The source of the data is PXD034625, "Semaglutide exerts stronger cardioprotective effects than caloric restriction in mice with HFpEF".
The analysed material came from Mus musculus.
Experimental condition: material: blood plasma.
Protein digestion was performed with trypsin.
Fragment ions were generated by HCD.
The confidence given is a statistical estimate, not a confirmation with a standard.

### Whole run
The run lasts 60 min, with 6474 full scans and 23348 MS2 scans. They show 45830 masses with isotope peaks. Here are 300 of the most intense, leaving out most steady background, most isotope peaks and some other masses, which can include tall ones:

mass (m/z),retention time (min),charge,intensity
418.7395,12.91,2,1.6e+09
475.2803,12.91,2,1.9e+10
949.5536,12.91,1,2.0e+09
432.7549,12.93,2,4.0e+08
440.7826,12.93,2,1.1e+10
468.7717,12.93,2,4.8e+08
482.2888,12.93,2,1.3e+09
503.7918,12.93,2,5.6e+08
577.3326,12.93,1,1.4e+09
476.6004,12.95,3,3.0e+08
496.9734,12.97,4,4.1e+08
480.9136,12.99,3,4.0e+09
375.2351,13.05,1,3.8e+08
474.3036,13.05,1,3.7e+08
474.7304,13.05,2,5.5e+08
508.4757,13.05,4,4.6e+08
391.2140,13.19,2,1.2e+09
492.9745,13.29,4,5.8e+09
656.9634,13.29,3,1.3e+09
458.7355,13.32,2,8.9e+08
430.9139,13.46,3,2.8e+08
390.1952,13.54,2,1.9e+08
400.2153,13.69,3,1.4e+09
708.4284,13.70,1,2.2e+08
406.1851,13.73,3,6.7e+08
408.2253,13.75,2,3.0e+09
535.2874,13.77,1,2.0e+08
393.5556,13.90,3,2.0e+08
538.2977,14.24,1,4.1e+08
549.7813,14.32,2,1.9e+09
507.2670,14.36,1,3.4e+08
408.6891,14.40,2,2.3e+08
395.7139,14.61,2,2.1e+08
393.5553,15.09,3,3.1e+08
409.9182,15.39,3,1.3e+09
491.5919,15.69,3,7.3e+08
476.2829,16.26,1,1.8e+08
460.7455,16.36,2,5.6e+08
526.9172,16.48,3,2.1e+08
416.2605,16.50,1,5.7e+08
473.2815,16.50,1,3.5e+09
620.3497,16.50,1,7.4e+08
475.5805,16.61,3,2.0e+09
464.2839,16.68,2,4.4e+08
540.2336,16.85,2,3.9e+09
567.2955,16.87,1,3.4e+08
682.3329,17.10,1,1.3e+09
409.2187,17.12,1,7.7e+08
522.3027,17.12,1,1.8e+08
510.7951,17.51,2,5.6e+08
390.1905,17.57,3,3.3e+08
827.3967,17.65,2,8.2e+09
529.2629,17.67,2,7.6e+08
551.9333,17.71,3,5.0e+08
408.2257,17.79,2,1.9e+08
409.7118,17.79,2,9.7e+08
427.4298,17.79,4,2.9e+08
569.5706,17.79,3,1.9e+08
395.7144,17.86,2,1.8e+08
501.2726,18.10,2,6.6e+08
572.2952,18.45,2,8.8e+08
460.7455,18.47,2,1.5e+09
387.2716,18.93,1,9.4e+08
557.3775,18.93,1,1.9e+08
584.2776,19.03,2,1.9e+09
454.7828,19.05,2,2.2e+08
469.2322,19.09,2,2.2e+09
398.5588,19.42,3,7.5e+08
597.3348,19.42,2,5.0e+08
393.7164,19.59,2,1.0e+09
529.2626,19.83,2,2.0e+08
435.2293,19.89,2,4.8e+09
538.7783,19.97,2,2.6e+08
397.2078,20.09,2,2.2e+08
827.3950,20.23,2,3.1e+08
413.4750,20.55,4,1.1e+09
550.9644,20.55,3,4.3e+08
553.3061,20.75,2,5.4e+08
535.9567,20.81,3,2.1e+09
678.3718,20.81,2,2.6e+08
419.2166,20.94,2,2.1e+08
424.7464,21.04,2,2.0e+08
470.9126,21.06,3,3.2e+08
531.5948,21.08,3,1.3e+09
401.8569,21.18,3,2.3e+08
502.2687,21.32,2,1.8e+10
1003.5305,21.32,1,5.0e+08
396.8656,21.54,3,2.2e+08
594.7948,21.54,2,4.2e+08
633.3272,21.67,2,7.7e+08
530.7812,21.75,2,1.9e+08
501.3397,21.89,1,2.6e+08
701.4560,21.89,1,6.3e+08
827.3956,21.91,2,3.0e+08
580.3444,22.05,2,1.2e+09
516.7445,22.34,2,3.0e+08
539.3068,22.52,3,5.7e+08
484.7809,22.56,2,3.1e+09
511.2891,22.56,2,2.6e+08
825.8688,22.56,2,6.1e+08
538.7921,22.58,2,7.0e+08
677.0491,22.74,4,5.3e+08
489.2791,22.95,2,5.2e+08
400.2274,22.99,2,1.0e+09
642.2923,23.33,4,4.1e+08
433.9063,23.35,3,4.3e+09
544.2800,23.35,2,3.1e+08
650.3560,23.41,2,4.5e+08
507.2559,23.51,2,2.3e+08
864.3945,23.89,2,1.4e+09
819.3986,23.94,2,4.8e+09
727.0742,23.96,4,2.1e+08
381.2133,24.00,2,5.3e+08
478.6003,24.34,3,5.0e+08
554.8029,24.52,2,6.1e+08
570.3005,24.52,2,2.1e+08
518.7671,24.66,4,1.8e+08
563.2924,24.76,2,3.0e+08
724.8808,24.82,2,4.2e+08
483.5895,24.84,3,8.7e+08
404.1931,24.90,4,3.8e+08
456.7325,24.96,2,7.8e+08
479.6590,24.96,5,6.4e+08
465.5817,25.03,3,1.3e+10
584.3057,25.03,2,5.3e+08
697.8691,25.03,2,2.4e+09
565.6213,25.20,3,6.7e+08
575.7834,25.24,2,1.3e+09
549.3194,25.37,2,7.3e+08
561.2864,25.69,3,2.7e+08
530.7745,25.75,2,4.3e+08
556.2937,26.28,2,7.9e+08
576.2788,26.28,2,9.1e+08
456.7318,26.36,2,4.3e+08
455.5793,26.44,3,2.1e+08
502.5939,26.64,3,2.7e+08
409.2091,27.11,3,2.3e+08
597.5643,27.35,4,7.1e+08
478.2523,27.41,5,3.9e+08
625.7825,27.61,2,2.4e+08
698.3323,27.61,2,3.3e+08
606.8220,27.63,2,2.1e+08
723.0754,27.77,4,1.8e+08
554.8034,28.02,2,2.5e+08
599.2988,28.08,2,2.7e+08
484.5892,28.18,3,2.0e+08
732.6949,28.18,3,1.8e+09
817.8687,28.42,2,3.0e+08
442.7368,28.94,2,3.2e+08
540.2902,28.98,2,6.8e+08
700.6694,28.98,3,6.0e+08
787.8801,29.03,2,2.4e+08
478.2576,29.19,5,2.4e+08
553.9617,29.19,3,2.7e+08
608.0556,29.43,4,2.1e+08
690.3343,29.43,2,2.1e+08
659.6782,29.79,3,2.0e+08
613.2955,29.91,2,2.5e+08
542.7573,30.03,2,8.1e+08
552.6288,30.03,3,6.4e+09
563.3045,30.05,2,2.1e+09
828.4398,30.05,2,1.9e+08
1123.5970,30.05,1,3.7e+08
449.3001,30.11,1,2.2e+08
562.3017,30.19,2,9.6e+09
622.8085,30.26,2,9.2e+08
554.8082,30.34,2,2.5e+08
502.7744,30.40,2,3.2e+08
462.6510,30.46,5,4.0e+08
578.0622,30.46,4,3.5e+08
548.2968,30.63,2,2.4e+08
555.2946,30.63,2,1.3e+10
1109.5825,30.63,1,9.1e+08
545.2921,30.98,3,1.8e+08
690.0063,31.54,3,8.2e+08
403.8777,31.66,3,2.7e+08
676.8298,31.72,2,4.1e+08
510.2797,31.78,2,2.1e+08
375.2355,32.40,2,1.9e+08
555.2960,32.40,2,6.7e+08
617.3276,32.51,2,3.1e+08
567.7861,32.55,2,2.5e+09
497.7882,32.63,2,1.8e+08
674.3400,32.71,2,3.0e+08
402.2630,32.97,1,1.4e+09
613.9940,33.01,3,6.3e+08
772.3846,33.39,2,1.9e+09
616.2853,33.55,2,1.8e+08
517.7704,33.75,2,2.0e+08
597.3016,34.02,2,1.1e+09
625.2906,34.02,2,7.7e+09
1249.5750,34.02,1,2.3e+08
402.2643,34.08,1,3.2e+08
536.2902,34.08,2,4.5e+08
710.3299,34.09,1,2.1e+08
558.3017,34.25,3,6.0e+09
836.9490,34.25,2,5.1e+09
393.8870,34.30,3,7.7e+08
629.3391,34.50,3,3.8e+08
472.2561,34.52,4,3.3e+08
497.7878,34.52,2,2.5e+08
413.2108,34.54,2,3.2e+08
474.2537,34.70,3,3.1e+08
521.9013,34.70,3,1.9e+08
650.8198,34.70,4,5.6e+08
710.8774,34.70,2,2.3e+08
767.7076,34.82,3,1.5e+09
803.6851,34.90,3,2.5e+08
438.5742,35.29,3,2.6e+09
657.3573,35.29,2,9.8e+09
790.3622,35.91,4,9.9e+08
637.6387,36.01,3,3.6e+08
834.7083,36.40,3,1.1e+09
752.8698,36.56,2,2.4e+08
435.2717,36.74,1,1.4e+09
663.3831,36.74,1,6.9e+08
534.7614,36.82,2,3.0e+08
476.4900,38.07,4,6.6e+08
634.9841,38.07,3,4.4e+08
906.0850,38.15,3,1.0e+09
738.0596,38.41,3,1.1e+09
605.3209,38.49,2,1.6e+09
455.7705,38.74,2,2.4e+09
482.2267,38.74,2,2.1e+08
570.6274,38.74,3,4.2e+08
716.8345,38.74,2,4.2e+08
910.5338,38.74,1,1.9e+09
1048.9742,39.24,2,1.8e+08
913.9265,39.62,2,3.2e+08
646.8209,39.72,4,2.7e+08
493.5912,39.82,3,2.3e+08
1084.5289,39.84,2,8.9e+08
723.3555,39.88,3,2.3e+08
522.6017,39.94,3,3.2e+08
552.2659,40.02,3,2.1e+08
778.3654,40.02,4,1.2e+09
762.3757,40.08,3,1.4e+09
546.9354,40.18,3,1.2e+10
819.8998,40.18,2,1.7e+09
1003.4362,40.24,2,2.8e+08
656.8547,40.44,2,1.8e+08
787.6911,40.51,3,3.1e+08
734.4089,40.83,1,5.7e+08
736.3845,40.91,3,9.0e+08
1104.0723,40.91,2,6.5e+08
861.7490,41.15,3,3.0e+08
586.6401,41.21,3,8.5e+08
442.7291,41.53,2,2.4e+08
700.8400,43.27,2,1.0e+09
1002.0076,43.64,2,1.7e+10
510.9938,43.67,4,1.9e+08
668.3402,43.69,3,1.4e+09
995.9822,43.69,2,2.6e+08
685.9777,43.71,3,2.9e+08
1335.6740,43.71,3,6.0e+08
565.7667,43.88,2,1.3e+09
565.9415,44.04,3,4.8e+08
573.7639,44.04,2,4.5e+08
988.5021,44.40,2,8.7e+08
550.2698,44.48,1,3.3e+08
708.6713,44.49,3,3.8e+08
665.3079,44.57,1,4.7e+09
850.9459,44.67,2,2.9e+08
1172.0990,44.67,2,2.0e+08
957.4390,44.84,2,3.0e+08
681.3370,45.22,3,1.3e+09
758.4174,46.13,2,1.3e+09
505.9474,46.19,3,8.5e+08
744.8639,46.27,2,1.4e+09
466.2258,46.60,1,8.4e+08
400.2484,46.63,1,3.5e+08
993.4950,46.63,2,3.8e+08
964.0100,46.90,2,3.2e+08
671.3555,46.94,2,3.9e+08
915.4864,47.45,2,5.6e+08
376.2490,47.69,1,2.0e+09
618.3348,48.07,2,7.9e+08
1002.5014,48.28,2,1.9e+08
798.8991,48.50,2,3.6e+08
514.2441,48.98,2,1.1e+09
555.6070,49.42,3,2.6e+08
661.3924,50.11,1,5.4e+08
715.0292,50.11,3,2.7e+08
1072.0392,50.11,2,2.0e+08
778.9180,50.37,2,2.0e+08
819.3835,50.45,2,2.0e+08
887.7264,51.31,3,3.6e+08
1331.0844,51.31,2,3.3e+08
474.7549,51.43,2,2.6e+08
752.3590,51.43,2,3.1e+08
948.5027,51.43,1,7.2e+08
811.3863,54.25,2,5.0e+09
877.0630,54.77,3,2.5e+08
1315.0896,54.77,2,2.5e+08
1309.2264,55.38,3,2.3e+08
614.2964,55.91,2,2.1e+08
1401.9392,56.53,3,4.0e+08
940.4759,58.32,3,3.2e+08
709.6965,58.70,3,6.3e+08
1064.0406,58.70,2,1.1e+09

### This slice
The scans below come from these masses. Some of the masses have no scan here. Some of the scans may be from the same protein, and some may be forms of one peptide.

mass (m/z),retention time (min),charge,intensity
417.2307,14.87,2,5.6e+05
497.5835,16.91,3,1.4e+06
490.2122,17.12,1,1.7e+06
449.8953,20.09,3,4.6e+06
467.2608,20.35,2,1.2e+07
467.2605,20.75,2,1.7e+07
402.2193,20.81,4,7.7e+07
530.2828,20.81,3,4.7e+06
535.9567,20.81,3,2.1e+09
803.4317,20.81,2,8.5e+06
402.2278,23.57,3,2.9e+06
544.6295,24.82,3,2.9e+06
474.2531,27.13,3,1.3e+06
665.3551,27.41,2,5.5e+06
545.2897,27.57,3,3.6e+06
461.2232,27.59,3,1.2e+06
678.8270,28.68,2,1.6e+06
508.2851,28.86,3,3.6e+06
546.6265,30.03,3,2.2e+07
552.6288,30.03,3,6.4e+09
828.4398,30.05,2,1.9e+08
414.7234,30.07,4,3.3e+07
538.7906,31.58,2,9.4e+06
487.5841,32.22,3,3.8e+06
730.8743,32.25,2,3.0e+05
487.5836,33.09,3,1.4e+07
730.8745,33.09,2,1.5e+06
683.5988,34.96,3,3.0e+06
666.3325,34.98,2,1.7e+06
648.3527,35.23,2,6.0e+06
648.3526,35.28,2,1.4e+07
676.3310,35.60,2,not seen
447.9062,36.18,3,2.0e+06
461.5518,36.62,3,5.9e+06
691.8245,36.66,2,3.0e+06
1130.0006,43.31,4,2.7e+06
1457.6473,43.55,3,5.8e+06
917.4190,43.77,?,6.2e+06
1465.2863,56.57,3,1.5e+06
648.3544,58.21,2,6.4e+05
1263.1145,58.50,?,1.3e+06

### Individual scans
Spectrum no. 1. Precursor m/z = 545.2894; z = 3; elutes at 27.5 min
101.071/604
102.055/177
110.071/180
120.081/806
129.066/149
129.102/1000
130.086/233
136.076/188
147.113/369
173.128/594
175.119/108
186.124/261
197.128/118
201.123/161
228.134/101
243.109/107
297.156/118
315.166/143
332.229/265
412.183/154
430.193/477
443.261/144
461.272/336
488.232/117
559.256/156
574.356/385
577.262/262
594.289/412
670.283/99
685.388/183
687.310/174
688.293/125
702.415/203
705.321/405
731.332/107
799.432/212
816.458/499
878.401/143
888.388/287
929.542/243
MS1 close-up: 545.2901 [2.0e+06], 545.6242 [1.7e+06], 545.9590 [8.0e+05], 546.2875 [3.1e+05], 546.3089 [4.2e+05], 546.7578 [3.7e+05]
Annotation:
147.113  y1+ +K
332.229  y3+ +GK
461.272  y4+ +E
574.356  y5+ +L
702.415  y6+ +Q
816.458  y7+ +N
929.542  y8+ +L
315.166  b3+ +[+27.9949]-KGT
430.193  b4+ +D
577.262  b5+ +F
705.321  b6+ +Q
130.086  y1-NH3+
443.261  y4-H2O+
685.388  y6-NH3+
799.432  y7-NH3+
297.156  b3-H2O+
412.183  b4-H2O+
559.256  b5-H2O+
687.310  b6-H2O+
688.293  b6-NH3+
129.102  a1+
186.124  a2+
228.134  internal LN
243.109  internal NQ
101.071  imm(Q)
102.055  imm(E)
120.081  imm(F)
Peptide: [+27.9949]-KGTDFQLNQLEGKK
Chance of being right: 0.80
Competing matches: KGT[+27.9949]DFQLNQLEGKK (prob. 0.05)
The doubt is over which residue is modified.
From: Serotransferrin (Tf, Q921I1)

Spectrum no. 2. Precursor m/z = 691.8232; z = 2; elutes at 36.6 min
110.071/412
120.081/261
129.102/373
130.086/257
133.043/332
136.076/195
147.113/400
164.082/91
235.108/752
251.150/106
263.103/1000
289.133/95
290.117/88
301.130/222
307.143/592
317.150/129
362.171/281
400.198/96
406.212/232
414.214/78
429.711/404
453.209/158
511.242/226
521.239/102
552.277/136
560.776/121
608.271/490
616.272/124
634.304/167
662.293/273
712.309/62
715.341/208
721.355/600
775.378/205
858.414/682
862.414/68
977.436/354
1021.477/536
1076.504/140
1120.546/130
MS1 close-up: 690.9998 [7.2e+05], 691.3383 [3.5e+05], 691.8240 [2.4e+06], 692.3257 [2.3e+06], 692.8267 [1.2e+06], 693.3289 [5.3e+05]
Annotation:
147.113  y1+ +K
307.143  y2+ +C[+57.0215]
406.212  y3+ +V
521.239  y4+ +D
608.271  y5+ +S
721.355  y6+ +L
858.414  y7+ +H
429.711  y7++
1021.477  y8+ +Y
511.242  y8++
1120.546  y9+ +V
560.776  y9++
263.103  b2+ +N[+0.9840]F
362.171  b3+ +V
662.293  b5+ +YH
775.378  b6+ +L
862.414  b7+ +S
977.436  b8+ +D
1076.504  b9+ +V
129.102  y1-H2O+
130.086  y1-NH3+
289.133  y2-H2O+
290.117  y2-NH3+
235.108  a2+
251.150  internal HL
301.130  internal YH
400.198  internal VYH
414.214  internal YHL
453.209  internal HLSD
110.071  imm(H)
120.081  imm(F)
133.043  imm(C(cam))
136.076  imm(Y)
Peptide: N[+0.9840]FVYHLSDVC[+57.0215]K
Chance of being right: 0.99
From: Immunoglobulin J chain (Jchain, P01592)

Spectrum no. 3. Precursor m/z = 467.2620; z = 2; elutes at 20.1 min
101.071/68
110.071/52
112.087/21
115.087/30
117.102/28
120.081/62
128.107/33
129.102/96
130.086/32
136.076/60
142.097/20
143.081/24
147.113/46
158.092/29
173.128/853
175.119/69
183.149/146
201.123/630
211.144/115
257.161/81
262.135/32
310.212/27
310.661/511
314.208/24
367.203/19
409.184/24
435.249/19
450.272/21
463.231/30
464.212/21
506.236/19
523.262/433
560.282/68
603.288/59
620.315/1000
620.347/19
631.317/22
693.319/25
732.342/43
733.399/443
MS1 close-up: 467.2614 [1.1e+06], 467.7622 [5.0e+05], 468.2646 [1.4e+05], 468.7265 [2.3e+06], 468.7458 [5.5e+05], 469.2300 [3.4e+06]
Annotation:
175.119  y1+ +R
523.262  y5+
262.135  y5++
620.315  y6+ +P
310.661  y6++
733.399  y7+ +L
367.203  y7++
201.123  b2+ +TV
314.208  b3+ +L
158.092  y1-NH3+
409.184  y4-NH3+
506.236  y5-NH3+
603.288  y6-NH3+
173.128  a2+
183.149  internal LP-CO
211.144  internal LP
310.212  internal VLP
112.087  imm(R-NH3)
Peptide: TVLPPD[-18.0106]GPR
Chance of being right: 0.85
From: Serotransferrin (Tf, Q921I1)

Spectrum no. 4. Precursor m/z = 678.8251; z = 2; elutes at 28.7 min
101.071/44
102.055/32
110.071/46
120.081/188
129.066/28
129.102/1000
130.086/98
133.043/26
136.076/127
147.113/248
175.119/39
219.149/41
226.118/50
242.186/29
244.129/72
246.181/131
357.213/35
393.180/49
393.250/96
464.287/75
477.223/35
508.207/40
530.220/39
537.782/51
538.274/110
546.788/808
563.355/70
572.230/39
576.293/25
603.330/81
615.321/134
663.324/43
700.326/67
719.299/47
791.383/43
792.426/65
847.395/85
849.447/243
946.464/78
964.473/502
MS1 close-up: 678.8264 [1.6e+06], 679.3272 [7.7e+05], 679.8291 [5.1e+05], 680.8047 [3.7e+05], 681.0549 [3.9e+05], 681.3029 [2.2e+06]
Annotation:
147.113  y1+ +K
246.181  y2+ +V
393.250  y3+ +F
464.287  y4+ +A
563.355  y5+ +V
792.426  y8+ +GGD
849.447  y9+ +G
964.473  y10+ +D
546.788  y11++ +K
603.330  y12++ +L
393.180  b3+ +C[+47.9847]LK
508.207  b4+ +D
129.102  y1-H2O+
130.086  y1-NH3+
946.464  y10-H2O+
537.782  y11-H2O++
538.274  y11-NH3++
242.186  internal LK
244.129  internal KD
357.213  internal LKD
120.081  imm(F)
Peptide: C[+47.9847]LKDGGGDVAFVK
Chance of being right: 0.90
From: Serotransferrin (Tf, Q921I1)

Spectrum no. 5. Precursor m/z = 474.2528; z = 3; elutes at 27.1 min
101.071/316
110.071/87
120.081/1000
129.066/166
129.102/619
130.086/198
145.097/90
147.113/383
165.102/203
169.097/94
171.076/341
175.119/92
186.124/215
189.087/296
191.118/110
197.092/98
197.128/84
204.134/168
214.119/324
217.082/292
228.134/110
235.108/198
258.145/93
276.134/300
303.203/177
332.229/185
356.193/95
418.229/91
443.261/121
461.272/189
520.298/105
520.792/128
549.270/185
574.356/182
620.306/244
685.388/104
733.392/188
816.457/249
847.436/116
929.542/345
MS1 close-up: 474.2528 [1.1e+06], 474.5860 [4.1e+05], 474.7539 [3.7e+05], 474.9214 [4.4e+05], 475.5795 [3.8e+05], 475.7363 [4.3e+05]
Annotation:
147.113  y1+ +K
332.229  y3+ +GK
461.272  y4+ +E
574.356  y5+ +L
816.457  y7+ +NQ
929.542  y8+ +L
217.082  b2+ +TD
129.102  y1-H2O+
130.086  y1-NH3+
443.261  y4-H2O+
685.388  y6-NH3+
520.298  y9-H2O++
520.792  y9-NH3++
189.087  a2+
186.124  internal GK
228.134  internal LN
276.134  internal FQ
356.193  internal QLN
101.071  imm(Q)
120.081  imm(F)
Peptide: TDFQLNQLEGKK
Chance of being right: 0.99
From: Serotransferrin (Tf, Q921I1)

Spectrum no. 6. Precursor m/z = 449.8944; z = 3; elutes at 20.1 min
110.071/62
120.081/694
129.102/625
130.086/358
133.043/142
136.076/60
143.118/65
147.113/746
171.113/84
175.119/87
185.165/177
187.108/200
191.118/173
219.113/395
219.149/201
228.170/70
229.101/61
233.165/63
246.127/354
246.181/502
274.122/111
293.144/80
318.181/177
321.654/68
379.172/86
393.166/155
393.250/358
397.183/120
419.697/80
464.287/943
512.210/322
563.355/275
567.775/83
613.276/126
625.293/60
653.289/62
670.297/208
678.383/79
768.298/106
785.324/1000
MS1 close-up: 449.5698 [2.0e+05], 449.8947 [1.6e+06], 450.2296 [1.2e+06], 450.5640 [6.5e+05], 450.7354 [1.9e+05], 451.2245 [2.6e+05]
Relative to scan 4, this peptide measures about 8.97 Da lighter. Shared peaks include that scan's y1+, y2+, y3+, y4+ and y5+.
Annotation:
147.113  y1+ +K
246.181  y2+ +V
393.250  y3+ +F
464.287  y4+ +A
563.355  y5+ +V
678.383  y6+ +D
274.122  b2+ +C[+57.0215]L
613.276  b6+
670.297  b7+ +G
785.324  b8+ +D
393.166  b8++
129.102  y1-H2O+
130.086  y1-NH3+
228.170  y2-H2O+
768.298  b8-NH3+
133.043  a1+
246.127  a2+
143.118  internal VA-CO
171.113  internal VA
191.118  internal AF-CO
219.113  internal AF
318.181  internal VAF
120.081  imm(F)
Peptide: C[+57.0215]LKD[-18.0106]GGGDVAFVK
Chance of being right: 0.85
From: Serotransferrin (Tf, Q921I1)

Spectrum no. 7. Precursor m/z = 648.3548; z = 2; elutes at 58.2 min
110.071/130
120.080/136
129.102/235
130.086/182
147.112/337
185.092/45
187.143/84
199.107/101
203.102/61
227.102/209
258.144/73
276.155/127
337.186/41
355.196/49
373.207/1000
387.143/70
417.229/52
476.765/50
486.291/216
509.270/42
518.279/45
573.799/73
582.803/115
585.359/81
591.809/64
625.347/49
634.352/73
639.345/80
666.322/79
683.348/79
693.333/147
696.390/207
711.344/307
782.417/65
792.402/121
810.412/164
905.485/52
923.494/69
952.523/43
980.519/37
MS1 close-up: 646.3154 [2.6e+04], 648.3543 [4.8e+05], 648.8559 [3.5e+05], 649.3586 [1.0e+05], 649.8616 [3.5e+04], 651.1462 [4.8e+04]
Annotation:
147.112  y1+ +K
276.155  y2+ +E
373.207  y3+ +P
486.291  y4+ +L
585.359  y5+ +V
696.390  y6+ +E[-18.0106]
711.344  b6+
810.412  b7+ +V
923.494  b8+ +L
129.102  y1-H2O+
130.086  y1-NH3+
258.144  y2-H2O+
355.196  y3-H2O+
693.333  b6-H2O+
792.402  b7-H2O+
905.485  b8-H2O+
683.348  a6+
782.417  a7+
639.345  precursor-H2O++
185.092  internal TT-H2O
199.107  internal PE-CO
203.102  internal TT
227.102  internal PE
110.071  imm(H)
120.080  imm(F)
Peptide: HTTIFE[-18.0106]VLPEK
Chance of being right: 0.35
Competing matches: HT[-18.0106]TIFEVLPEK (prob. 0.30); HTT[-18.0106]IFEVLPEK (prob. 0.25)
The doubt is over which residue is modified.
From: Serotransferrin (Tf, Q921I1)

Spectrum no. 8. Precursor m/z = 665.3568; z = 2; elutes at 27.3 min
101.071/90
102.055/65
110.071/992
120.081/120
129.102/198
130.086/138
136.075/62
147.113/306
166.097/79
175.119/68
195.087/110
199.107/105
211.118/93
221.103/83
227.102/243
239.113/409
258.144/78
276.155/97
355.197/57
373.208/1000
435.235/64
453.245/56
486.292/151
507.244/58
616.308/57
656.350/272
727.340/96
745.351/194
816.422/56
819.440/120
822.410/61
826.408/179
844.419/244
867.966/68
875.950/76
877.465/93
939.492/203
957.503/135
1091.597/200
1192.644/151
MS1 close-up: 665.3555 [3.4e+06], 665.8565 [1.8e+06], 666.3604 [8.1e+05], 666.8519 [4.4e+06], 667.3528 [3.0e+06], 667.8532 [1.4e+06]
Annotation: nothing assigned
Peptide: none found

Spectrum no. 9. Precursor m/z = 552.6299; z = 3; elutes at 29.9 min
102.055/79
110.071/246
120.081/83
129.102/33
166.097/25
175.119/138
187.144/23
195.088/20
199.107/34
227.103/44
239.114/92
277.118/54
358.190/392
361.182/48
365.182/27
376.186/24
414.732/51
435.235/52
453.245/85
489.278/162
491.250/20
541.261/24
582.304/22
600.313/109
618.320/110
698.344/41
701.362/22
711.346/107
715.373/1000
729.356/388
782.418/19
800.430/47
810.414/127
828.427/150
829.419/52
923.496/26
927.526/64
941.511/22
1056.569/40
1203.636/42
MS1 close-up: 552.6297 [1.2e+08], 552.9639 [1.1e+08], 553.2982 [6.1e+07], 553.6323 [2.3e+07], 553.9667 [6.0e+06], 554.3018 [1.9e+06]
Annotation:
175.119  y1+ +R
361.182  y3+ +AD
489.278  y4+ +K
618.320  y5+ +E
715.373  y6+ +P
358.190  y6++
414.732  y7++ +L
927.526  y8+ +V
1056.569  y9+ +E
1203.636  y10+ +F
239.114  b2+ +HT
453.245  b4+ +TI
600.313  b5+ +F
729.356  b6+ +E
365.182  b6++
828.427  b7+ +V
941.511  b8+ +L
698.344  y6-NH3+
435.235  b4-H2O+
582.304  b5-H2O+
711.346  b6-H2O+
810.414  b7-H2O+
923.496  b8-H2O+
701.362  a6+
800.430  a7+
199.107  internal PE-CO
227.103  internal PE
277.118  internal FE
376.186  internal FEV
491.250  internal TIFE
541.261  internal PEKAD
102.055  imm(E)
110.071  imm(H)
120.081  imm(F)
Peptide: HTTIFEVLPEKADR
Chance of being right: 0.99
From: Serotransferrin (Tf, Q921I1)

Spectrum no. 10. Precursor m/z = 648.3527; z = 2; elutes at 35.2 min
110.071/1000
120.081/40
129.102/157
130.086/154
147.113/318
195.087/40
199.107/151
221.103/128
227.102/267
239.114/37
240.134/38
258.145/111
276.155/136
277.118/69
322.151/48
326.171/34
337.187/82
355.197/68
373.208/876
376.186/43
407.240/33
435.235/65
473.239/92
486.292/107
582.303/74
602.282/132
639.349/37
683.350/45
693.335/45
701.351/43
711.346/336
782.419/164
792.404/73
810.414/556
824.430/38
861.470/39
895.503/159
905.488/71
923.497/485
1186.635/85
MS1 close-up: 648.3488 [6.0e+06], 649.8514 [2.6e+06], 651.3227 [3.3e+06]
Annotation:
147.113  y1+ +K
276.155  y2+ +E
373.208  y3+ +P
486.292  y4+ +L
861.470  y7+ +FEV
239.114  b2+ +HT
322.151  b3+ +T[-18.0106]
435.235  b4+ +I
582.303  b5+ +F
711.346  b6+ +E
810.414  b7+ +V
923.497  b8+ +L
129.102  y1-H2O+
130.086  y1-NH3+
258.145  y2-H2O+
355.197  y3-H2O+
221.103  b2-H2O+
693.335  b6-H2O+
792.404  b7-H2O+
905.488  b8-H2O+
407.240  a4+
683.350  a6+
782.419  a7+
895.503  a8+
639.349  precursor-H2O++
199.107  internal PE-CO
227.102  internal PE
277.118  internal FE
376.186  internal FEV
473.239  internal T[-18.0106]IFE
110.071  imm(H)
120.081  imm(F)
Peptide: HTT[-18.0106]IFEVLPEK
Chance of being right: 0.55
Competing matches: HT[-18.0106]TIFEVLPEK (prob. 0.30)
The doubt is over which residue is modified.
From: Serotransferrin (Tf, Q921I1)

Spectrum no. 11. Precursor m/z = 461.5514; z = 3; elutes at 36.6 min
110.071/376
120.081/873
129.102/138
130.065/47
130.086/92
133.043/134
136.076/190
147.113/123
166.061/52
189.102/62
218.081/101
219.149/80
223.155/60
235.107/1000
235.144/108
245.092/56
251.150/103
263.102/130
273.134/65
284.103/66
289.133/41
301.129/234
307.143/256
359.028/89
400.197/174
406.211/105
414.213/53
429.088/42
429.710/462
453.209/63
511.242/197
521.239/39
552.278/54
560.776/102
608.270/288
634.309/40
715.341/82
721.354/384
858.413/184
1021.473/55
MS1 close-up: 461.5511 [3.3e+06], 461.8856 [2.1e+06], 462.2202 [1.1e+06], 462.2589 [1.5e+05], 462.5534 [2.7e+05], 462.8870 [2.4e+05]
The same neutral mass as scan 2, at another charge and at about the same time. Shared peaks include that scan's y4+, y5+, y6+, y7+, y7++, y8+, y8++ and y9++.
Annotation:
147.113  y1+ +K
307.143  y2+ +C[+57.0215]
406.211  y3+ +V
521.239  y4+ +D
608.270  y5+ +S
721.354  y6+ +L
858.413  y7+ +H
429.710  y7++
1021.473  y8+ +Y
511.242  y8++
560.776  y9++ +V
634.309  y10++ +F
263.102  b2+ +N[+0.9840]F
129.102  y1-H2O+
130.086  y1-NH3+
289.133  y2-H2O+
245.092  b2-H2O+
235.107  a2+
223.155  internal HL-CO
251.150  internal HL
273.134  internal YH-CO
301.129  internal YH
400.197  internal VYH
414.213  internal YHL
453.209  internal HLSD
110.071  imm(H)
120.081  imm(F)
133.043  imm(C(cam))
136.076  imm(Y)
Peptide: N[+0.9840]FVYHLSDVC[+57.0215]K
Chance of being right: 0.99
From: Immunoglobulin J chain (Jchain, P01592)

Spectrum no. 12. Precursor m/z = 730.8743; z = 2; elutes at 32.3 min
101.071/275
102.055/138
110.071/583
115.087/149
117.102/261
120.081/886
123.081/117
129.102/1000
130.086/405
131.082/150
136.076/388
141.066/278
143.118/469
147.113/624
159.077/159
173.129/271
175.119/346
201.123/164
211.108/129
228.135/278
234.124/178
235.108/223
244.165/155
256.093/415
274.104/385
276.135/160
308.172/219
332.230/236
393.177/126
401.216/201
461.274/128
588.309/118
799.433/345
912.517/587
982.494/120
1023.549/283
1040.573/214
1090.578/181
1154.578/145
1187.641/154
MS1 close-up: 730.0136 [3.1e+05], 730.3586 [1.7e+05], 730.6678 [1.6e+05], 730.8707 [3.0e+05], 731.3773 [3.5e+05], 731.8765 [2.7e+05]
Annotation:
147.113  y1+ +K
332.230  y3+ +GK
461.274  y4+ +E
799.433  y7+ +N[-17.0265]QL
912.517  y8+ +L
1040.573  y9+ +Q
1187.641  y10+ +F
159.077  b2+ +GT
274.104  b3+ +D
129.102  y1-H2O+
130.086  y1-NH3+
1023.549  y9-NH3+
141.066  b2-H2O+
256.093  b3-H2O+
131.082  a2+
211.108  internal LN[-17.0265]
276.135  internal FQ
101.071  imm(Q)
102.055  imm(E)
120.081  imm(F)
Peptide: GTDFQLN[-17.0265]QLEGKK
Chance of being right: 0.50
Competing matches: GTDFQLNQ[-17.0265]LEGKK (prob. 0.25)
The doubt is over which residue is modified.
From: Serotransferrin (Tf, Q921I1), if the peptide is right

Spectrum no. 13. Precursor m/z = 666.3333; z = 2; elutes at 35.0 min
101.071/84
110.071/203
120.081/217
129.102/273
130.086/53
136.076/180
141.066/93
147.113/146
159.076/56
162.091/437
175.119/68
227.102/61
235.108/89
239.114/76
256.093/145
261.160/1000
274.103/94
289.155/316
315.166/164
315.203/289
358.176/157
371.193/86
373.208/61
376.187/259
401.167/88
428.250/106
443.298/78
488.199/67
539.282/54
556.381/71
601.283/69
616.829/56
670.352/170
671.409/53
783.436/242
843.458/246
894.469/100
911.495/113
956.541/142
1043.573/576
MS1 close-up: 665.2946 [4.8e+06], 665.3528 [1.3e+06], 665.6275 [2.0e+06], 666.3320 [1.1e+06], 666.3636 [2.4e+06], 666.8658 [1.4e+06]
Annotation:
147.113  y1+ +K
315.166  y3+ +E[-18.0106]G
428.250  y4+ +L
670.352  y6+ +NQ
783.436  y7+ +L
911.495  y8+ +Q
159.076  b2+ +GT
274.103  b3+ +D
129.102  y1-H2O+
130.086  y1-NH3+
539.282  y5-NH3+
894.469  y8-NH3+
141.066  b2-H2O+
256.093  b3-H2O+
101.071  imm(Q)
120.081  imm(F)
Peptide: GTDFQLNQLE[-18.0106]GK
Chance of being right: 0.85
From: Serotransferrin (Tf, Q921I1)

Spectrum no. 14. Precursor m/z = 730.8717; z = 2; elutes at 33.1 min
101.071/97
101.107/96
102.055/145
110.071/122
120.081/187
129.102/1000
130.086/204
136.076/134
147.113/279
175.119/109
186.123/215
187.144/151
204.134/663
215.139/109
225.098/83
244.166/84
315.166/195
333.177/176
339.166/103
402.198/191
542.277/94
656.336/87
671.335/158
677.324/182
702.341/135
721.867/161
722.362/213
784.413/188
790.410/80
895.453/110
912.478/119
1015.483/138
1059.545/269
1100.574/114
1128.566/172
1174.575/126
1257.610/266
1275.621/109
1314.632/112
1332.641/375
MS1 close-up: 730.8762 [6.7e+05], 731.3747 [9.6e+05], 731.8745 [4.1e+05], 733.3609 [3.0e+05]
Annotation:
147.113  y1+ +K
204.134  y2+ +G
333.177  y3+ +E
671.335  y6+ +N[-17.0265]QL
784.413  y7+ +L
912.478  y8+ +Q
1059.545  y9+ +F
1174.575  y10+ +D
1275.621  y11+ +T
1332.641  y12+ +G
186.123  b2+ +KG
402.198  b4+ +TD
677.324  b6+ +FQ
339.166  b6++
790.410  b7+ +L
1015.483  b9+ +N[-17.0265]Q
1128.566  b10+ +L
1257.610  b11+ +E
1314.632  b12+ +G
129.102  y1-H2O+
130.086  y1-NH3+
315.166  y3-H2O+
895.453  y8-NH3+
101.107  a1+
1100.574  a10+
721.867  precursor-H2O++
722.362  precursor-NH3++
101.071  imm(Q)
102.055  imm(E)
120.081  imm(F)
Peptide: KGTDFQLN[-17.0265]QLEGK
Chance of being right: 0.50
Competing matches: KGTDFQLNQ[-17.0265]LEGK (prob. 0.25)
The doubt is over which residue is modified.
From: Serotransferrin (Tf, Q921I1), if the peptide is right

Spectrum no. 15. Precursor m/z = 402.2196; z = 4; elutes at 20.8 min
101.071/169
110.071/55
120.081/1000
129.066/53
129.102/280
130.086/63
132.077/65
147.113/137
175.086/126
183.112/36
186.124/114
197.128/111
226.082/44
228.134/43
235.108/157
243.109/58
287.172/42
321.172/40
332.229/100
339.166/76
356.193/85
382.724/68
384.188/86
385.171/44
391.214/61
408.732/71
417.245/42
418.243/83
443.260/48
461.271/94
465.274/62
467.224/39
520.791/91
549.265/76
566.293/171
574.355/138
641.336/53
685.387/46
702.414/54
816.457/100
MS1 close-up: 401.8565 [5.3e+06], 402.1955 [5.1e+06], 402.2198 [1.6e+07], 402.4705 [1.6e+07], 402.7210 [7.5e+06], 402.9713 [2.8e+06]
Against scan 5, the neutral mass is about 185.11 Da heavier. Shared peaks include that scan's y1+, y3+, y4+, y5+ and y7+.
Annotation:
147.113  y1+ +K
332.229  y3+ +GK
461.271  y4+ +E
574.355  y5+ +L
702.414  y6+ +Q
816.457  y7+ +N
408.732  y7++
465.274  y8++ +L
186.124  b2+ +KG
287.172  b3+ +T
549.265  b5+ +DF
339.166  b6++ +Q
129.102  y1-H2O+
130.086  y1-NH3+
443.260  y4-H2O+
685.387  y6-NH3+
520.791  y9-NH3++
384.188  b4-H2O+
385.171  b4-NH3+
228.134  internal LN
243.109  internal NQ
356.193  internal QLN
101.071  imm(Q)
120.081  imm(F)
Peptide: KGTDFQLNQLEGKK
Chance of being right: 0.99
From: Serotransferrin (Tf, Q921I1)

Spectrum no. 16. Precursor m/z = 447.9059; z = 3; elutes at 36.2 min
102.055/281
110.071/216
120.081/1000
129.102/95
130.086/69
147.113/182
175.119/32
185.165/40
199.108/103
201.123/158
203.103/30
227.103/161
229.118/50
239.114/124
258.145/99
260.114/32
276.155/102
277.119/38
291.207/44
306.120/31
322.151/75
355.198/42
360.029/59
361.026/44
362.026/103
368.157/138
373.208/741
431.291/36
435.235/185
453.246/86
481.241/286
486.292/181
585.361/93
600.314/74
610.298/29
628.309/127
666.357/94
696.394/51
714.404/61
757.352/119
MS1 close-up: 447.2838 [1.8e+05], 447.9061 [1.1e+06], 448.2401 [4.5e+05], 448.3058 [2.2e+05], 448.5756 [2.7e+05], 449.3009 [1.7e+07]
Annotation:
147.113  y1+ +K
276.155  y2+ +E
373.208  y3+ +P
486.292  y4+ +L
585.361  y5+ +V
714.404  y6+ +E
239.114  b2+ +HT
368.157  b3+ +T[+27.9949]
481.241  b4+ +I
628.309  b5+ +F
757.352  b6+ +E
129.102  y1-H2O+
130.086  y1-NH3+
258.145  y2-H2O+
355.198  y3-H2O+
696.394  y6-H2O+
610.298  b5-H2O+
453.246  a4+
600.314  a5+
199.108  internal PE-CO
201.123  internal EV-CO
227.103  internal PE
229.118  internal EV
277.119  internal FE
102.055  imm(E)
110.071  imm(H)
120.081  imm(F)
Peptide: HTT[+27.9949]IFEVLPEK
Chance of being right: 0.60
Competing matches: [+27.9949]-HTTIFEVLPEK (prob. 0.10)
The doubt is over which residue is modified.
From: Serotransferrin (Tf, Q921I1), if the peptide is right

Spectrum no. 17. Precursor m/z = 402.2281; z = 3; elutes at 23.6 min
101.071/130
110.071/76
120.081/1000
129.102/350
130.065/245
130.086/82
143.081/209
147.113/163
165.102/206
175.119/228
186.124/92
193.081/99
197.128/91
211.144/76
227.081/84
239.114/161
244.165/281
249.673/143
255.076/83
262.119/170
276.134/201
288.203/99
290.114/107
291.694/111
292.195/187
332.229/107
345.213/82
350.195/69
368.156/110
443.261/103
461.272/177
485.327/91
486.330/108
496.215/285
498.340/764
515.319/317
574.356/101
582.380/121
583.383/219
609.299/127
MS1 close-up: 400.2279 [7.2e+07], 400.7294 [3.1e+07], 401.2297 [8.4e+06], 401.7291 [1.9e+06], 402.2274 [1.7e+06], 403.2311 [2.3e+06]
Relative to scan 5, the neutral mass is about 216.07 Da lighter. The peaks in common include that scan's y1+, y3+, y4+ and y5+.
Annotation:
147.113  y1+ +K
332.229  y3+ +GK
461.272  y4+ +E
574.356  y5+ +L
276.134  b2+ +FQ
129.102  y1-H2O+
130.086  y1-NH3+
443.261  y4-H2O+
101.071  imm(Q)
120.081  imm(F)
Peptide: FQLNQLEGKK
Chance of being right: 0.99
From: Serotransferrin (Tf, Q921I1)

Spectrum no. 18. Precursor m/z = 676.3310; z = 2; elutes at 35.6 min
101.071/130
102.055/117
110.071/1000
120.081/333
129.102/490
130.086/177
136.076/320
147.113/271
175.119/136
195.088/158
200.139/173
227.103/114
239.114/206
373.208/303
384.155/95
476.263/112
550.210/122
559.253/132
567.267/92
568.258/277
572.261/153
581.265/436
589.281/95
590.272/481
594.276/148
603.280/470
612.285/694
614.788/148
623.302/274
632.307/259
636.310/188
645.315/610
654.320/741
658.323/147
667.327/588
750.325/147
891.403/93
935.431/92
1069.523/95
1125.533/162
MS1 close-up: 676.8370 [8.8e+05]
Annotation:
147.113  y1+ +K
373.208  y3+ +PE
239.114  b2+ +HT
384.155  b6++
603.280  b10++
129.102  y1-H2O+
130.086  y1-NH3+
594.276  b10-H2O++
667.327  precursor-H2O++
102.055  imm(E)
110.071  imm(H)
120.081  imm(F)
Peptide: HTTIFEVLPEK + a calcium ion in place of two protons (+37.947 Da) (site open)
Chance of being right: 0.30
From: Serotransferrin (Tf, Q921I1), if the peptide is right

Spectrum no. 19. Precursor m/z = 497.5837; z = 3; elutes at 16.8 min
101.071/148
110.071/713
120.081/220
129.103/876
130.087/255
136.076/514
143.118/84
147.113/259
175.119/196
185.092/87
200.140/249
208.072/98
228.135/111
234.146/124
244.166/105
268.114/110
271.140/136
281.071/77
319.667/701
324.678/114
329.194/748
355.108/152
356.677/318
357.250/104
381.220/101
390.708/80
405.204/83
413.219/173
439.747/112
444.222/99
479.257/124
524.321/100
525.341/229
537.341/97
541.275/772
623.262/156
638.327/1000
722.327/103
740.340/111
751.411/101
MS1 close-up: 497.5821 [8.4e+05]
Annotation:
175.119  y1+ +R
329.194  y3+ +GP
444.222  y4+ +D
541.275  y5+ +P
271.140  y5++
638.327  y6+ +P
319.667  y6++
751.411  y7+ +L
740.340  b6+
623.262  b5-H2O+
722.327  b6-H2O+
110.071  imm(H)
Peptide: [+27.9949]-DHMKTVLPPDGPR
Chance of being right: 0.50
Competing matches: DHMK[+27.9949]TVLPPDGPR (prob. 0.25); DHMKT[+27.9949]VLPPDGPR (prob. 0.05)
The doubt is over which residue is modified.
From: Serotransferrin (Tf, Q921I1)

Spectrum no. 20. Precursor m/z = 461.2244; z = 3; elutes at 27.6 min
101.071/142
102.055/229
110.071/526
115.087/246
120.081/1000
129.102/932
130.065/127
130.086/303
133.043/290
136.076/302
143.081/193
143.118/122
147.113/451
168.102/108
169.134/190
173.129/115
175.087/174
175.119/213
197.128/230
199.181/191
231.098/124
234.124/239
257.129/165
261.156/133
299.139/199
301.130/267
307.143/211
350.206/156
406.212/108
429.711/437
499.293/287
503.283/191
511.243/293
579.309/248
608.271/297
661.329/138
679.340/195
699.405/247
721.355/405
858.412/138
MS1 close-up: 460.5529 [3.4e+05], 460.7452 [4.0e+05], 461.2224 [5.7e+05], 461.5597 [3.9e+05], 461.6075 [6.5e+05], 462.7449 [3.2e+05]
Relative to scan 2, the neutral mass is about 0.98 Da lighter. Recurring here: scan 2's y1+, y2+, y3+, y5+, y6+, y7+, y7++ and y8++.
Annotation:
147.113  y1+ +K
307.143  y2+ +C[+57.0215]
406.212  y3+ +V
608.271  y5+ +SD
721.355  y6+ +L
858.412  y7+ +H
429.711  y7++
511.243  y8++ +Y
129.102  y1-H2O+
130.086  y1-NH3+
234.124  a2+
301.130  internal YH
110.071  imm(H)
120.081  imm(F)
133.043  imm(C(cam))
136.076  imm(Y)
Peptide: NFVYHLSDVC[+57.0215]K
Chance of being right: 0.99
From: Immunoglobulin J chain (Jchain, P01592)

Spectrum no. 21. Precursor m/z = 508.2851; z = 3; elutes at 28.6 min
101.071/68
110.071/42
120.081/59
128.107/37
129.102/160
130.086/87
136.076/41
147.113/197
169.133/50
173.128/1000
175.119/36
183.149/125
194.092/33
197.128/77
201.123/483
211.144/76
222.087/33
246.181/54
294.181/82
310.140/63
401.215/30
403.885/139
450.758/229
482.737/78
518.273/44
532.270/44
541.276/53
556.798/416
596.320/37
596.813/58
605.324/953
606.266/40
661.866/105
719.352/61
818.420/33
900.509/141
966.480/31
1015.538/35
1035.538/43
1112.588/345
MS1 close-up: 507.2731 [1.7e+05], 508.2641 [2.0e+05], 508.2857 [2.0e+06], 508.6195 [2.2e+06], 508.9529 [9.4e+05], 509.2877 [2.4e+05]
Against scan 3, the neutral mass is about 589.32 Da heavier. Recurring here: that scan's b2+. Moved by the same mass, divided by the ion's charge: that scan's y5+ to 1112.588 (y10+ here), y5++ to 556.798 (y10++ here), y6++ to 605.324 (y11++ here), y7++ to 661.866 (y12++ here).
Annotation:
147.113  y1+ +K
246.181  y2+ +V
900.509  y8+
450.758  y8++
1015.538  y9+ +D
1112.588  y10+ +P
556.798  y10++
605.324  y11++ +P
403.885  y11+++
661.866  y12++ +L
201.123  b2+ +TV
129.102  y1-H2O+
130.086  y1-NH3+
596.320  y11-H2O++
596.813  y11-NH3++
173.128  a2+
183.149  internal LP-CO
211.144  internal LP
310.140  internal PPD
Peptide: TVLPPDGPRLAC[+57.0215]VK
Chance of being right: 0.99
From: Serotransferrin (Tf, Q921I1)

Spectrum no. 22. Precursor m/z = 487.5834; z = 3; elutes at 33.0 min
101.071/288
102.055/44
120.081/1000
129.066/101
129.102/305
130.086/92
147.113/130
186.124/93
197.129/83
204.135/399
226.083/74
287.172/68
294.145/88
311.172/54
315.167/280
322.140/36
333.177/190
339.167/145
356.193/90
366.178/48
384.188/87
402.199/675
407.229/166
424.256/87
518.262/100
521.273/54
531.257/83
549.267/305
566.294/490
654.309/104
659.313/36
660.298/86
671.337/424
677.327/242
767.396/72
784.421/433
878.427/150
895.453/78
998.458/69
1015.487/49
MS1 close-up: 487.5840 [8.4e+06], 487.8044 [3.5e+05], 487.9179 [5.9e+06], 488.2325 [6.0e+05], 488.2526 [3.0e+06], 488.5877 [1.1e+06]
Annotation:
147.113  y1+ +K
204.135  y2+ +G
333.177  y3+ +E
671.337  y6+ +N[-17.0265]QL
784.421  y7+ +L
186.124  b2+ +KG
287.172  b3+ +T
402.199  b4+ +D
549.267  b5+ +F
677.327  b6+ +Q
339.167  b6++
1015.487  b9+ +LN[-17.0265]Q
129.102  y1-H2O+
130.086  y1-NH3+
315.167  y3-H2O+
654.309  y6-NH3+
767.396  y7-NH3+
895.453  y8-NH3+
521.273  y9-H2O++
384.188  b4-H2O+
531.257  b5-H2O+
659.313  b6-H2O+
660.298  b6-NH3+
998.458  b9-NH3+
226.083  internal N[-17.0265]Q
101.071  imm(Q)
102.055  imm(E)
120.081  imm(F)
Peptide: KGTDFQLN[-17.0265]QLEGK
Chance of being right: 0.45
Competing matches: KGTDFQLNQ[-17.0265]LEGK (prob. 0.25)
The doubt is over which residue is modified.
From: Serotransferrin (Tf, Q921I1), if the peptide is right

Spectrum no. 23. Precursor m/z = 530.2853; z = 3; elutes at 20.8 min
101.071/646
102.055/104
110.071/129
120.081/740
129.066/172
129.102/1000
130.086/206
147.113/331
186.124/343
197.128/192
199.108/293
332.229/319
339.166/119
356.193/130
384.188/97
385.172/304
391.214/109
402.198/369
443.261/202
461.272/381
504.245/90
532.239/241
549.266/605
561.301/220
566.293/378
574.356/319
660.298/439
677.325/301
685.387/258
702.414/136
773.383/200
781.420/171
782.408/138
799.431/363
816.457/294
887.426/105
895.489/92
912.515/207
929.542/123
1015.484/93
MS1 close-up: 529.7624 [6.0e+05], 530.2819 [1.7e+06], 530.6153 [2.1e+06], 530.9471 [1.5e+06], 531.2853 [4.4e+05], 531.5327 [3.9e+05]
Annotation: nothing assigned
Peptide: none found

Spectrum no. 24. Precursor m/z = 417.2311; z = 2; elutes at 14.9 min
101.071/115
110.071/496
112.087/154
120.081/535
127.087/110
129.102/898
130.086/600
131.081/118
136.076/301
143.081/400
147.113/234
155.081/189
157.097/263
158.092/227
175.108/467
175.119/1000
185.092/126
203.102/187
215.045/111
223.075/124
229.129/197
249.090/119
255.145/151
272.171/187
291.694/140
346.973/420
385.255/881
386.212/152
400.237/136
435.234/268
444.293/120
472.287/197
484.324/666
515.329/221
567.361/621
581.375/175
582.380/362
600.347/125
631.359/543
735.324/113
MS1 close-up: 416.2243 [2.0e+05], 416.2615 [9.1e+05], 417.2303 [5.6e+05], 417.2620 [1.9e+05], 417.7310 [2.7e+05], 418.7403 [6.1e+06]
Annotation:
175.119  y1+ +R
385.255  y3+ +PL
484.324  y4+ +V
631.359  y5+ +M[+15.9949]
203.102  b2+ +TT
158.092  y1-NH3+
567.361  y5-CH4SO+
185.092  b2-H2O+
175.108  a2+
112.087  imm(R-NH3)
Peptide: TTM[+15.9949]VPLR
Chance of being right: 0.98
From: Immunoglobulin J chain (Jchain, P01592)

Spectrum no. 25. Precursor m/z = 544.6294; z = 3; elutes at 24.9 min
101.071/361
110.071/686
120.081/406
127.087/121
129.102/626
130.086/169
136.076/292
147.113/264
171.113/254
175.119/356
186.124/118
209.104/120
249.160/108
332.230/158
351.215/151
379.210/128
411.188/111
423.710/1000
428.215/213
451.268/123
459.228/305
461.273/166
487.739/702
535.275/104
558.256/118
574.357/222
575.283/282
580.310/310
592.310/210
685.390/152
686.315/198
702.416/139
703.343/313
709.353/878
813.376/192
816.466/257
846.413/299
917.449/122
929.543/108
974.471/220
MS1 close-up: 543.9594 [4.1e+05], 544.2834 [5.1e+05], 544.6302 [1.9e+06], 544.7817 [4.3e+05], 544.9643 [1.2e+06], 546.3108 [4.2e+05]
Relative to scan 15, this peptide measures about 26.02 Da heavier. Shared peaks include scan 15's y1+, y3+, y4+, y5+, y6+ and y7+. Moved by the same mass: that scan's b5+ to 575.283.
Annotation:
147.113  y1+ +K
332.230  y3+ +GK
461.273  y4+ +E
574.357  y5+ +L
702.416  y6+ +Q
816.466  y7+ +N
929.543  y8+ +L
428.215  b4+
575.283  b5+ +F
703.343  b6+ +Q
129.102  y1-H2O+
130.086  y1-NH3+
685.390  y6-NH3+
411.188  b4-NH3+
558.256  b5-NH3+
686.315  b6-NH3+
101.071  imm(Q)
120.081  imm(F)
Peptide: [+26.0157]-KGTDFQLNQLEGKK
Chance of being right: 0.70
From: Serotransferrin (Tf, Q921I1), if the peptide is right

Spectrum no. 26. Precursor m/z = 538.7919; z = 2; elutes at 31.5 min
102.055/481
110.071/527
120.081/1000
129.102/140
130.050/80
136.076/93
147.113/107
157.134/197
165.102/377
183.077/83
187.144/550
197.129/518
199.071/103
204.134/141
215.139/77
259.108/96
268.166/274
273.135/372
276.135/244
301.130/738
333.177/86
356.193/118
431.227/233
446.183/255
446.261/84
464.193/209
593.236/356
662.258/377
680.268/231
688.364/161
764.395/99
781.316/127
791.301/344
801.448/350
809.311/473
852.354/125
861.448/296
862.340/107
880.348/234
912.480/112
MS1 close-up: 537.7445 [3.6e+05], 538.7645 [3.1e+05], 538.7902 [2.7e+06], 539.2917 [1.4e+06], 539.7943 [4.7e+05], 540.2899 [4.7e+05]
Compared with scan 17, the neutral mass is about 128.09 Da lighter. Recurring here: that scan's b2+ and y1+. Shifted by that mass: scan 17's y3+ to 204.134 (y2+ here), y4+ to 333.177 (y3+ here), y5+ to 446.261 (y4+ here).
Annotation:
147.113  y1+ +K
204.134  y2+ +G
333.177  y3+ +E
446.261  y4+ +L
688.364  y6+ +NQ
801.448  y7+ +L
276.135  b2+ +FQ
129.102  y1-H2O+
912.480  y8-NH3+
259.108  b2-NH3+
356.193  internal QLN
102.055  imm(E)
120.081  imm(F)
Peptide: FQLNQLEGK
Chance of being right: 0.99
From: Serotransferrin (Tf, Q921I1)

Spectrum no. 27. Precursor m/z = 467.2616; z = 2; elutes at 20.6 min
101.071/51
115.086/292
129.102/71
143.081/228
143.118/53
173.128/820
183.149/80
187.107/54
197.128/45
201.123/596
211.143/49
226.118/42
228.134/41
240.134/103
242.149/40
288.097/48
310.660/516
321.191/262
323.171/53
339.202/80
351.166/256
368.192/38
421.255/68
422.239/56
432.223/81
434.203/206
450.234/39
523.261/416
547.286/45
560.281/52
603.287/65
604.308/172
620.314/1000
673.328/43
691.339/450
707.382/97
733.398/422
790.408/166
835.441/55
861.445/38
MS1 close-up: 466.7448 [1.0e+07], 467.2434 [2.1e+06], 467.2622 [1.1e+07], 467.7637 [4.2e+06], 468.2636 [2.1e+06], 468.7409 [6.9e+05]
Annotation:
523.261  y5+
620.314  y6+ +P
310.660  y6++
733.398  y7+ +L
201.123  b2+ +TV
603.287  y6-NH3+
173.128  a2+
183.149  internal LP-CO
211.143  internal LP
Peptide: TVLPPD[-18.0106]GPR
Chance of being right: 0.35
From: Serotransferrin (Tf, Q921I1), if the peptide is right

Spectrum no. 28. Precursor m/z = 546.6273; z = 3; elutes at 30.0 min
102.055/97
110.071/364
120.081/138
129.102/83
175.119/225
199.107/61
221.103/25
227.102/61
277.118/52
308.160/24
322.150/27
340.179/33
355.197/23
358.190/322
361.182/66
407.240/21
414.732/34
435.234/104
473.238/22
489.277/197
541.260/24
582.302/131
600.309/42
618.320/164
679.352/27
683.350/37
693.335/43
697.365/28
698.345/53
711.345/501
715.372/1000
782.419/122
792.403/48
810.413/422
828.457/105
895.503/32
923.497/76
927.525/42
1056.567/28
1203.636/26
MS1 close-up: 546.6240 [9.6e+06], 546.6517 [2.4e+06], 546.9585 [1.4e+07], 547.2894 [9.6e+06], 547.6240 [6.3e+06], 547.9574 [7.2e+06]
Against scan 9, the neutral mass is about 18.01 Da lighter. The peaks in common include that scan's y4+, y5+, y6+, y6++, y7++, y8+, y9+ and y10+. Moved by the same mass: that scan's b2+ to 221.103, b4+ to 435.234, b5+ to 582.302, b6+ to 711.345, b7+ to 810.413.
Annotation:
175.119  y1+ +R
361.182  y3+ +AD
489.277  y4+ +K
618.320  y5+ +E
715.372  y6+ +P
358.190  y6++
828.457  y7+ +L
414.732  y7++
927.525  y8+ +V
1056.567  y9+ +E
1203.636  y10+ +F
221.103  b2+ +HT[-18.0106]
322.150  b3+ +T
435.234  b4+ +I
582.302  b5+ +F
711.345  b6+ +E
810.413  b7+ +V
923.497  b8+ +L
600.309  y5-H2O+
697.365  y6-H2O+
698.345  y6-NH3+
693.335  b6-H2O+
792.403  b7-H2O+
407.240  a4+
683.350  a6+
782.419  a7+
895.503  a8+
199.107  internal PE-CO
227.102  internal PE
277.118  internal FE
355.197  internal PEK
541.260  internal PEKAD
102.055  imm(E)
110.071  imm(H)
120.081  imm(F)
Peptide: HT[-18.0106]TIFEVLPEKADR
Chance of being right: 0.65
Competing matches: HTT[-18.0106]IFEVLPEKADR (prob. 0.25)
The doubt is over which residue is modified.
From: Serotransferrin (Tf, Q921I1)

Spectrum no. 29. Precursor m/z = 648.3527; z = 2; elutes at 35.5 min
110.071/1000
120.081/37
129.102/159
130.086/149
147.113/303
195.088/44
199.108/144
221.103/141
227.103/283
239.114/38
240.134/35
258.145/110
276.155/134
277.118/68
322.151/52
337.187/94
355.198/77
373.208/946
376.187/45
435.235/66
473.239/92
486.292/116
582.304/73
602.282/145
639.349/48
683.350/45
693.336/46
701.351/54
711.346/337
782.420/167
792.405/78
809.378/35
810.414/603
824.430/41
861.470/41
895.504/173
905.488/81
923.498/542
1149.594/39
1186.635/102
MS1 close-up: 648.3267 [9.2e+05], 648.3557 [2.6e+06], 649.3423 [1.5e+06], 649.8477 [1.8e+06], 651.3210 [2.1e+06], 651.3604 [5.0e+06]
Annotation:
147.113  y1+ +K
276.155  y2+ +E
373.208  y3+ +P
486.292  y4+ +L
861.470  y7+ +FEV
239.114  b2+ +HT
322.151  b3+ +T[-18.0106]
435.235  b4+ +I
582.304  b5+ +F
711.346  b6+ +E
810.414  b7+ +V
923.498  b8+ +L
1149.594  b10+ +PE
129.102  y1-H2O+
130.086  y1-NH3+
258.145  y2-H2O+
355.198  y3-H2O+
221.103  b2-H2O+
693.336  b6-H2O+
792.405  b7-H2O+
905.488  b8-H2O+
683.350  a6+
782.420  a7+
895.504  a8+
639.349  precursor-H2O++
199.108  internal PE-CO
227.103  internal PE
277.118  internal FE
376.187  internal FEV
473.239  internal T[-18.0106]IFE
110.071  imm(H)
120.081  imm(F)
Peptide: HTT[-18.0106]IFEVLPEK
Chance of being right: 0.60
Competing matches: HT[-18.0106]TIFEVLPEK (prob. 0.25)
The doubt is over which residue is modified.
From: Serotransferrin (Tf, Q921I1)

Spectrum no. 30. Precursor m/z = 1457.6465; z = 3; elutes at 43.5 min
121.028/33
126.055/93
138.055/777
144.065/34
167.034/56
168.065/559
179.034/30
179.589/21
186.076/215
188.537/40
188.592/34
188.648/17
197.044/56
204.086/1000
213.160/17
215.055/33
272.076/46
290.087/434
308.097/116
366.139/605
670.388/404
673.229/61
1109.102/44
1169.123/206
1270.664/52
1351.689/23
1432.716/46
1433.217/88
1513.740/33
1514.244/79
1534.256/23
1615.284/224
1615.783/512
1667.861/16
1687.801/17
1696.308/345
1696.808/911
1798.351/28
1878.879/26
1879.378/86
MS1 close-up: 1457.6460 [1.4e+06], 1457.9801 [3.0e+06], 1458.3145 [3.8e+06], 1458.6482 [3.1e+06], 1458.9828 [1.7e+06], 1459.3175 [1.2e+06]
Annotation: nothing assigned
Peptide: no peptide assigned

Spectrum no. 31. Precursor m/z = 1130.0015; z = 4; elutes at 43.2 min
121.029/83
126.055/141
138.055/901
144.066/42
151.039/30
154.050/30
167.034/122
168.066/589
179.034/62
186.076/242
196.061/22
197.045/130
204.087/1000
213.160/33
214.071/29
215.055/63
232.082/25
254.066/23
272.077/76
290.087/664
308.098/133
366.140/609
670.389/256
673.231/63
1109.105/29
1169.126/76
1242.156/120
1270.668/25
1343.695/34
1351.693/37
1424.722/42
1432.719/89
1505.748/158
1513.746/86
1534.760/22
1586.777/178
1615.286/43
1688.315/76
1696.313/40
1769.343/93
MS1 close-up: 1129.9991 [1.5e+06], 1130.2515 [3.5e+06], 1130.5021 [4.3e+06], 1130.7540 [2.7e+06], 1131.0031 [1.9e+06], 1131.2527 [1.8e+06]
Annotation: nothing assigned
Peptide: no peptide assigned

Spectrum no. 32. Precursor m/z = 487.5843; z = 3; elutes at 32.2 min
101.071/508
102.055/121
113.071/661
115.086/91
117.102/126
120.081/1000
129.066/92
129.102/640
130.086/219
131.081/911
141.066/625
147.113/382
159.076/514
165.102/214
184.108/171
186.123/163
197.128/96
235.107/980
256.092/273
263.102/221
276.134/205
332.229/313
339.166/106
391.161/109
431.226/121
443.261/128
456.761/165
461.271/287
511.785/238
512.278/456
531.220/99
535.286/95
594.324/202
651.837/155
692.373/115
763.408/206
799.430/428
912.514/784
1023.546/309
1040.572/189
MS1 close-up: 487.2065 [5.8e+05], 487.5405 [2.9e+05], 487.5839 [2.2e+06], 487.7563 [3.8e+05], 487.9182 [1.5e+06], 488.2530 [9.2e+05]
Annotation:
147.113  y1+ +K
332.229  y3+ +GK
461.271  y4+ +E
799.430  y7+ +N[-17.0265]QL
912.514  y8+ +L
456.761  y8++
1040.572  y9+ +Q
594.324  y10++ +F
651.837  y11++ +D
159.076  b2+ +GT
129.102  y1-H2O+
130.086  y1-NH3+
443.261  y4-H2O+
1023.546  y9-NH3+
511.785  y9-H2O++
512.278  y9-NH3++
141.066  b2-H2O+
256.092  b3-H2O+
531.220  b5-H2O+
131.081  a2+
186.123  internal GK
235.107  internal DF-CO
263.102  internal DF
276.134  internal FQ
339.166  internal QLN[-17.0265]
391.161  internal DFQ
101.071  imm(Q)
102.055  imm(E)
120.081  imm(F)
Peptide: GTDFQLN[-17.0265]QLEGKK
Chance of being right: 0.50
Competing matches: GTDFQLNQ[-17.0265]LEGKK (prob. 0.25)
The doubt is over which residue is modified.
From: Serotransferrin (Tf, Q921I1), if the peptide is right

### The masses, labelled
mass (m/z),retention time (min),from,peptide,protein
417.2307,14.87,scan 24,TTM[+15.9949]VPLR,Jchain
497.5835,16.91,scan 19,[+27.9949]-DHMKTVLPPDGPR (site uncertain),Tf
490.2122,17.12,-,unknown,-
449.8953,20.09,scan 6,C[+57.0215]LKD[-18.0106]GGGDVAFVK,Tf
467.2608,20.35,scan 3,TVLPPD[-18.0106]GPR,Tf
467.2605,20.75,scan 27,TVLPPD[-18.0106]GPR (only a guess),"Tf, if the peptide is right"
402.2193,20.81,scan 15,KGTDFQLNQLEGKK,Tf
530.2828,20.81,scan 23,unknown,-
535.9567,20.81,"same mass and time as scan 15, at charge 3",KGTDFQLNQLEGKK,Tf
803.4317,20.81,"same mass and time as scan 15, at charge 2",KGTDFQLNQLEGKK,Tf
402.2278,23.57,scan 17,FQLNQLEGKK,Tf
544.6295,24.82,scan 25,[+26.0157]-KGTDFQLNQLEGKK (uncertain),"Tf, if the peptide is right"
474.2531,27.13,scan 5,TDFQLNQLEGKK,Tf
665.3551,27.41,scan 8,unknown,-
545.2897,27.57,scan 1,[+27.9949]-KGTDFQLNQLEGKK (site uncertain),Tf
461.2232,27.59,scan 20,NFVYHLSDVC[+57.0215]K,Jchain
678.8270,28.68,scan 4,C[+47.9847]LKDGGGDVAFVK,Tf
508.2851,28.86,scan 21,TVLPPDGPRLAC[+57.0215]VK,Tf
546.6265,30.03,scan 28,HT[-18.0106]TIFEVLPEKADR (site uncertain),Tf
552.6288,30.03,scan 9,HTTIFEVLPEKADR,Tf
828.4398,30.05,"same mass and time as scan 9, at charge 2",HTTIFEVLPEKADR,Tf
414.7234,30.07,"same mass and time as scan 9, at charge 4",HTTIFEVLPEKADR,Tf
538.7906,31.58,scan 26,FQLNQLEGK,Tf
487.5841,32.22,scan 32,GTDFQLN[-17.0265]QLEGKK (only a guess),"Tf, if the peptide is right"
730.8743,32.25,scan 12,GTDFQLN[-17.0265]QLEGKK (only a guess),"Tf, if the peptide is right"
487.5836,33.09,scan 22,KGTDFQLN[-17.0265]QLEGK (only a guess),"Tf, if the peptide is right"
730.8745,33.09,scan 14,KGTDFQLN[-17.0265]QLEGK (only a guess),"Tf, if the peptide is right"
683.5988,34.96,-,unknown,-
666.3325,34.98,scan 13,GTDFQLNQLE[-18.0106]GK,Tf
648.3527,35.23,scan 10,HTT[-18.0106]IFEVLPEK (site uncertain),Tf
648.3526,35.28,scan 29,HTT[-18.0106]IFEVLPEK (site uncertain),Tf
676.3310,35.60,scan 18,"HTTIFEVLPEK, carrying a calcium ion in place of two protons (+37.947 Da) at an undetermined site (only a guess)","Tf, if the peptide is right"
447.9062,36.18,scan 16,HTT[+27.9949]IFEVLPEK (uncertain),"Tf, if the peptide is right"
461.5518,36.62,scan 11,N[+0.9840]FVYHLSDVC[+57.0215]K,Jchain
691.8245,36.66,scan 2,N[+0.9840]FVYHLSDVC[+57.0215]K,Jchain
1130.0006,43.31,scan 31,unknown,-
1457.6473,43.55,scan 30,unknown,-
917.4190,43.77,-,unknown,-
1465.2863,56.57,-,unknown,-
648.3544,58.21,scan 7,HTTIFE[-18.0106]VLPEK (site uncertain),Tf
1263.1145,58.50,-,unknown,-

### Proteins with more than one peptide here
- Scans 1, 3, 4, 5, 6, 7, 9, 10, 13, 15, 17, 19, 21, 26, 28 and 29: 11 peptides of Serotransferrin (Tf, Q921I1). These scans cover residues 43-60, 122-135 and 213-239 of its 697 residues. Scans 12, 14, 16, 18, 22, 25, 27 and 32 may belong here too.
- Scans 2, 11, 20 and 24: 2 peptides of Immunoglobulin J chain (Jchain, P01592). These scans cover residues 81-91 and 133-139 of its 159 residues.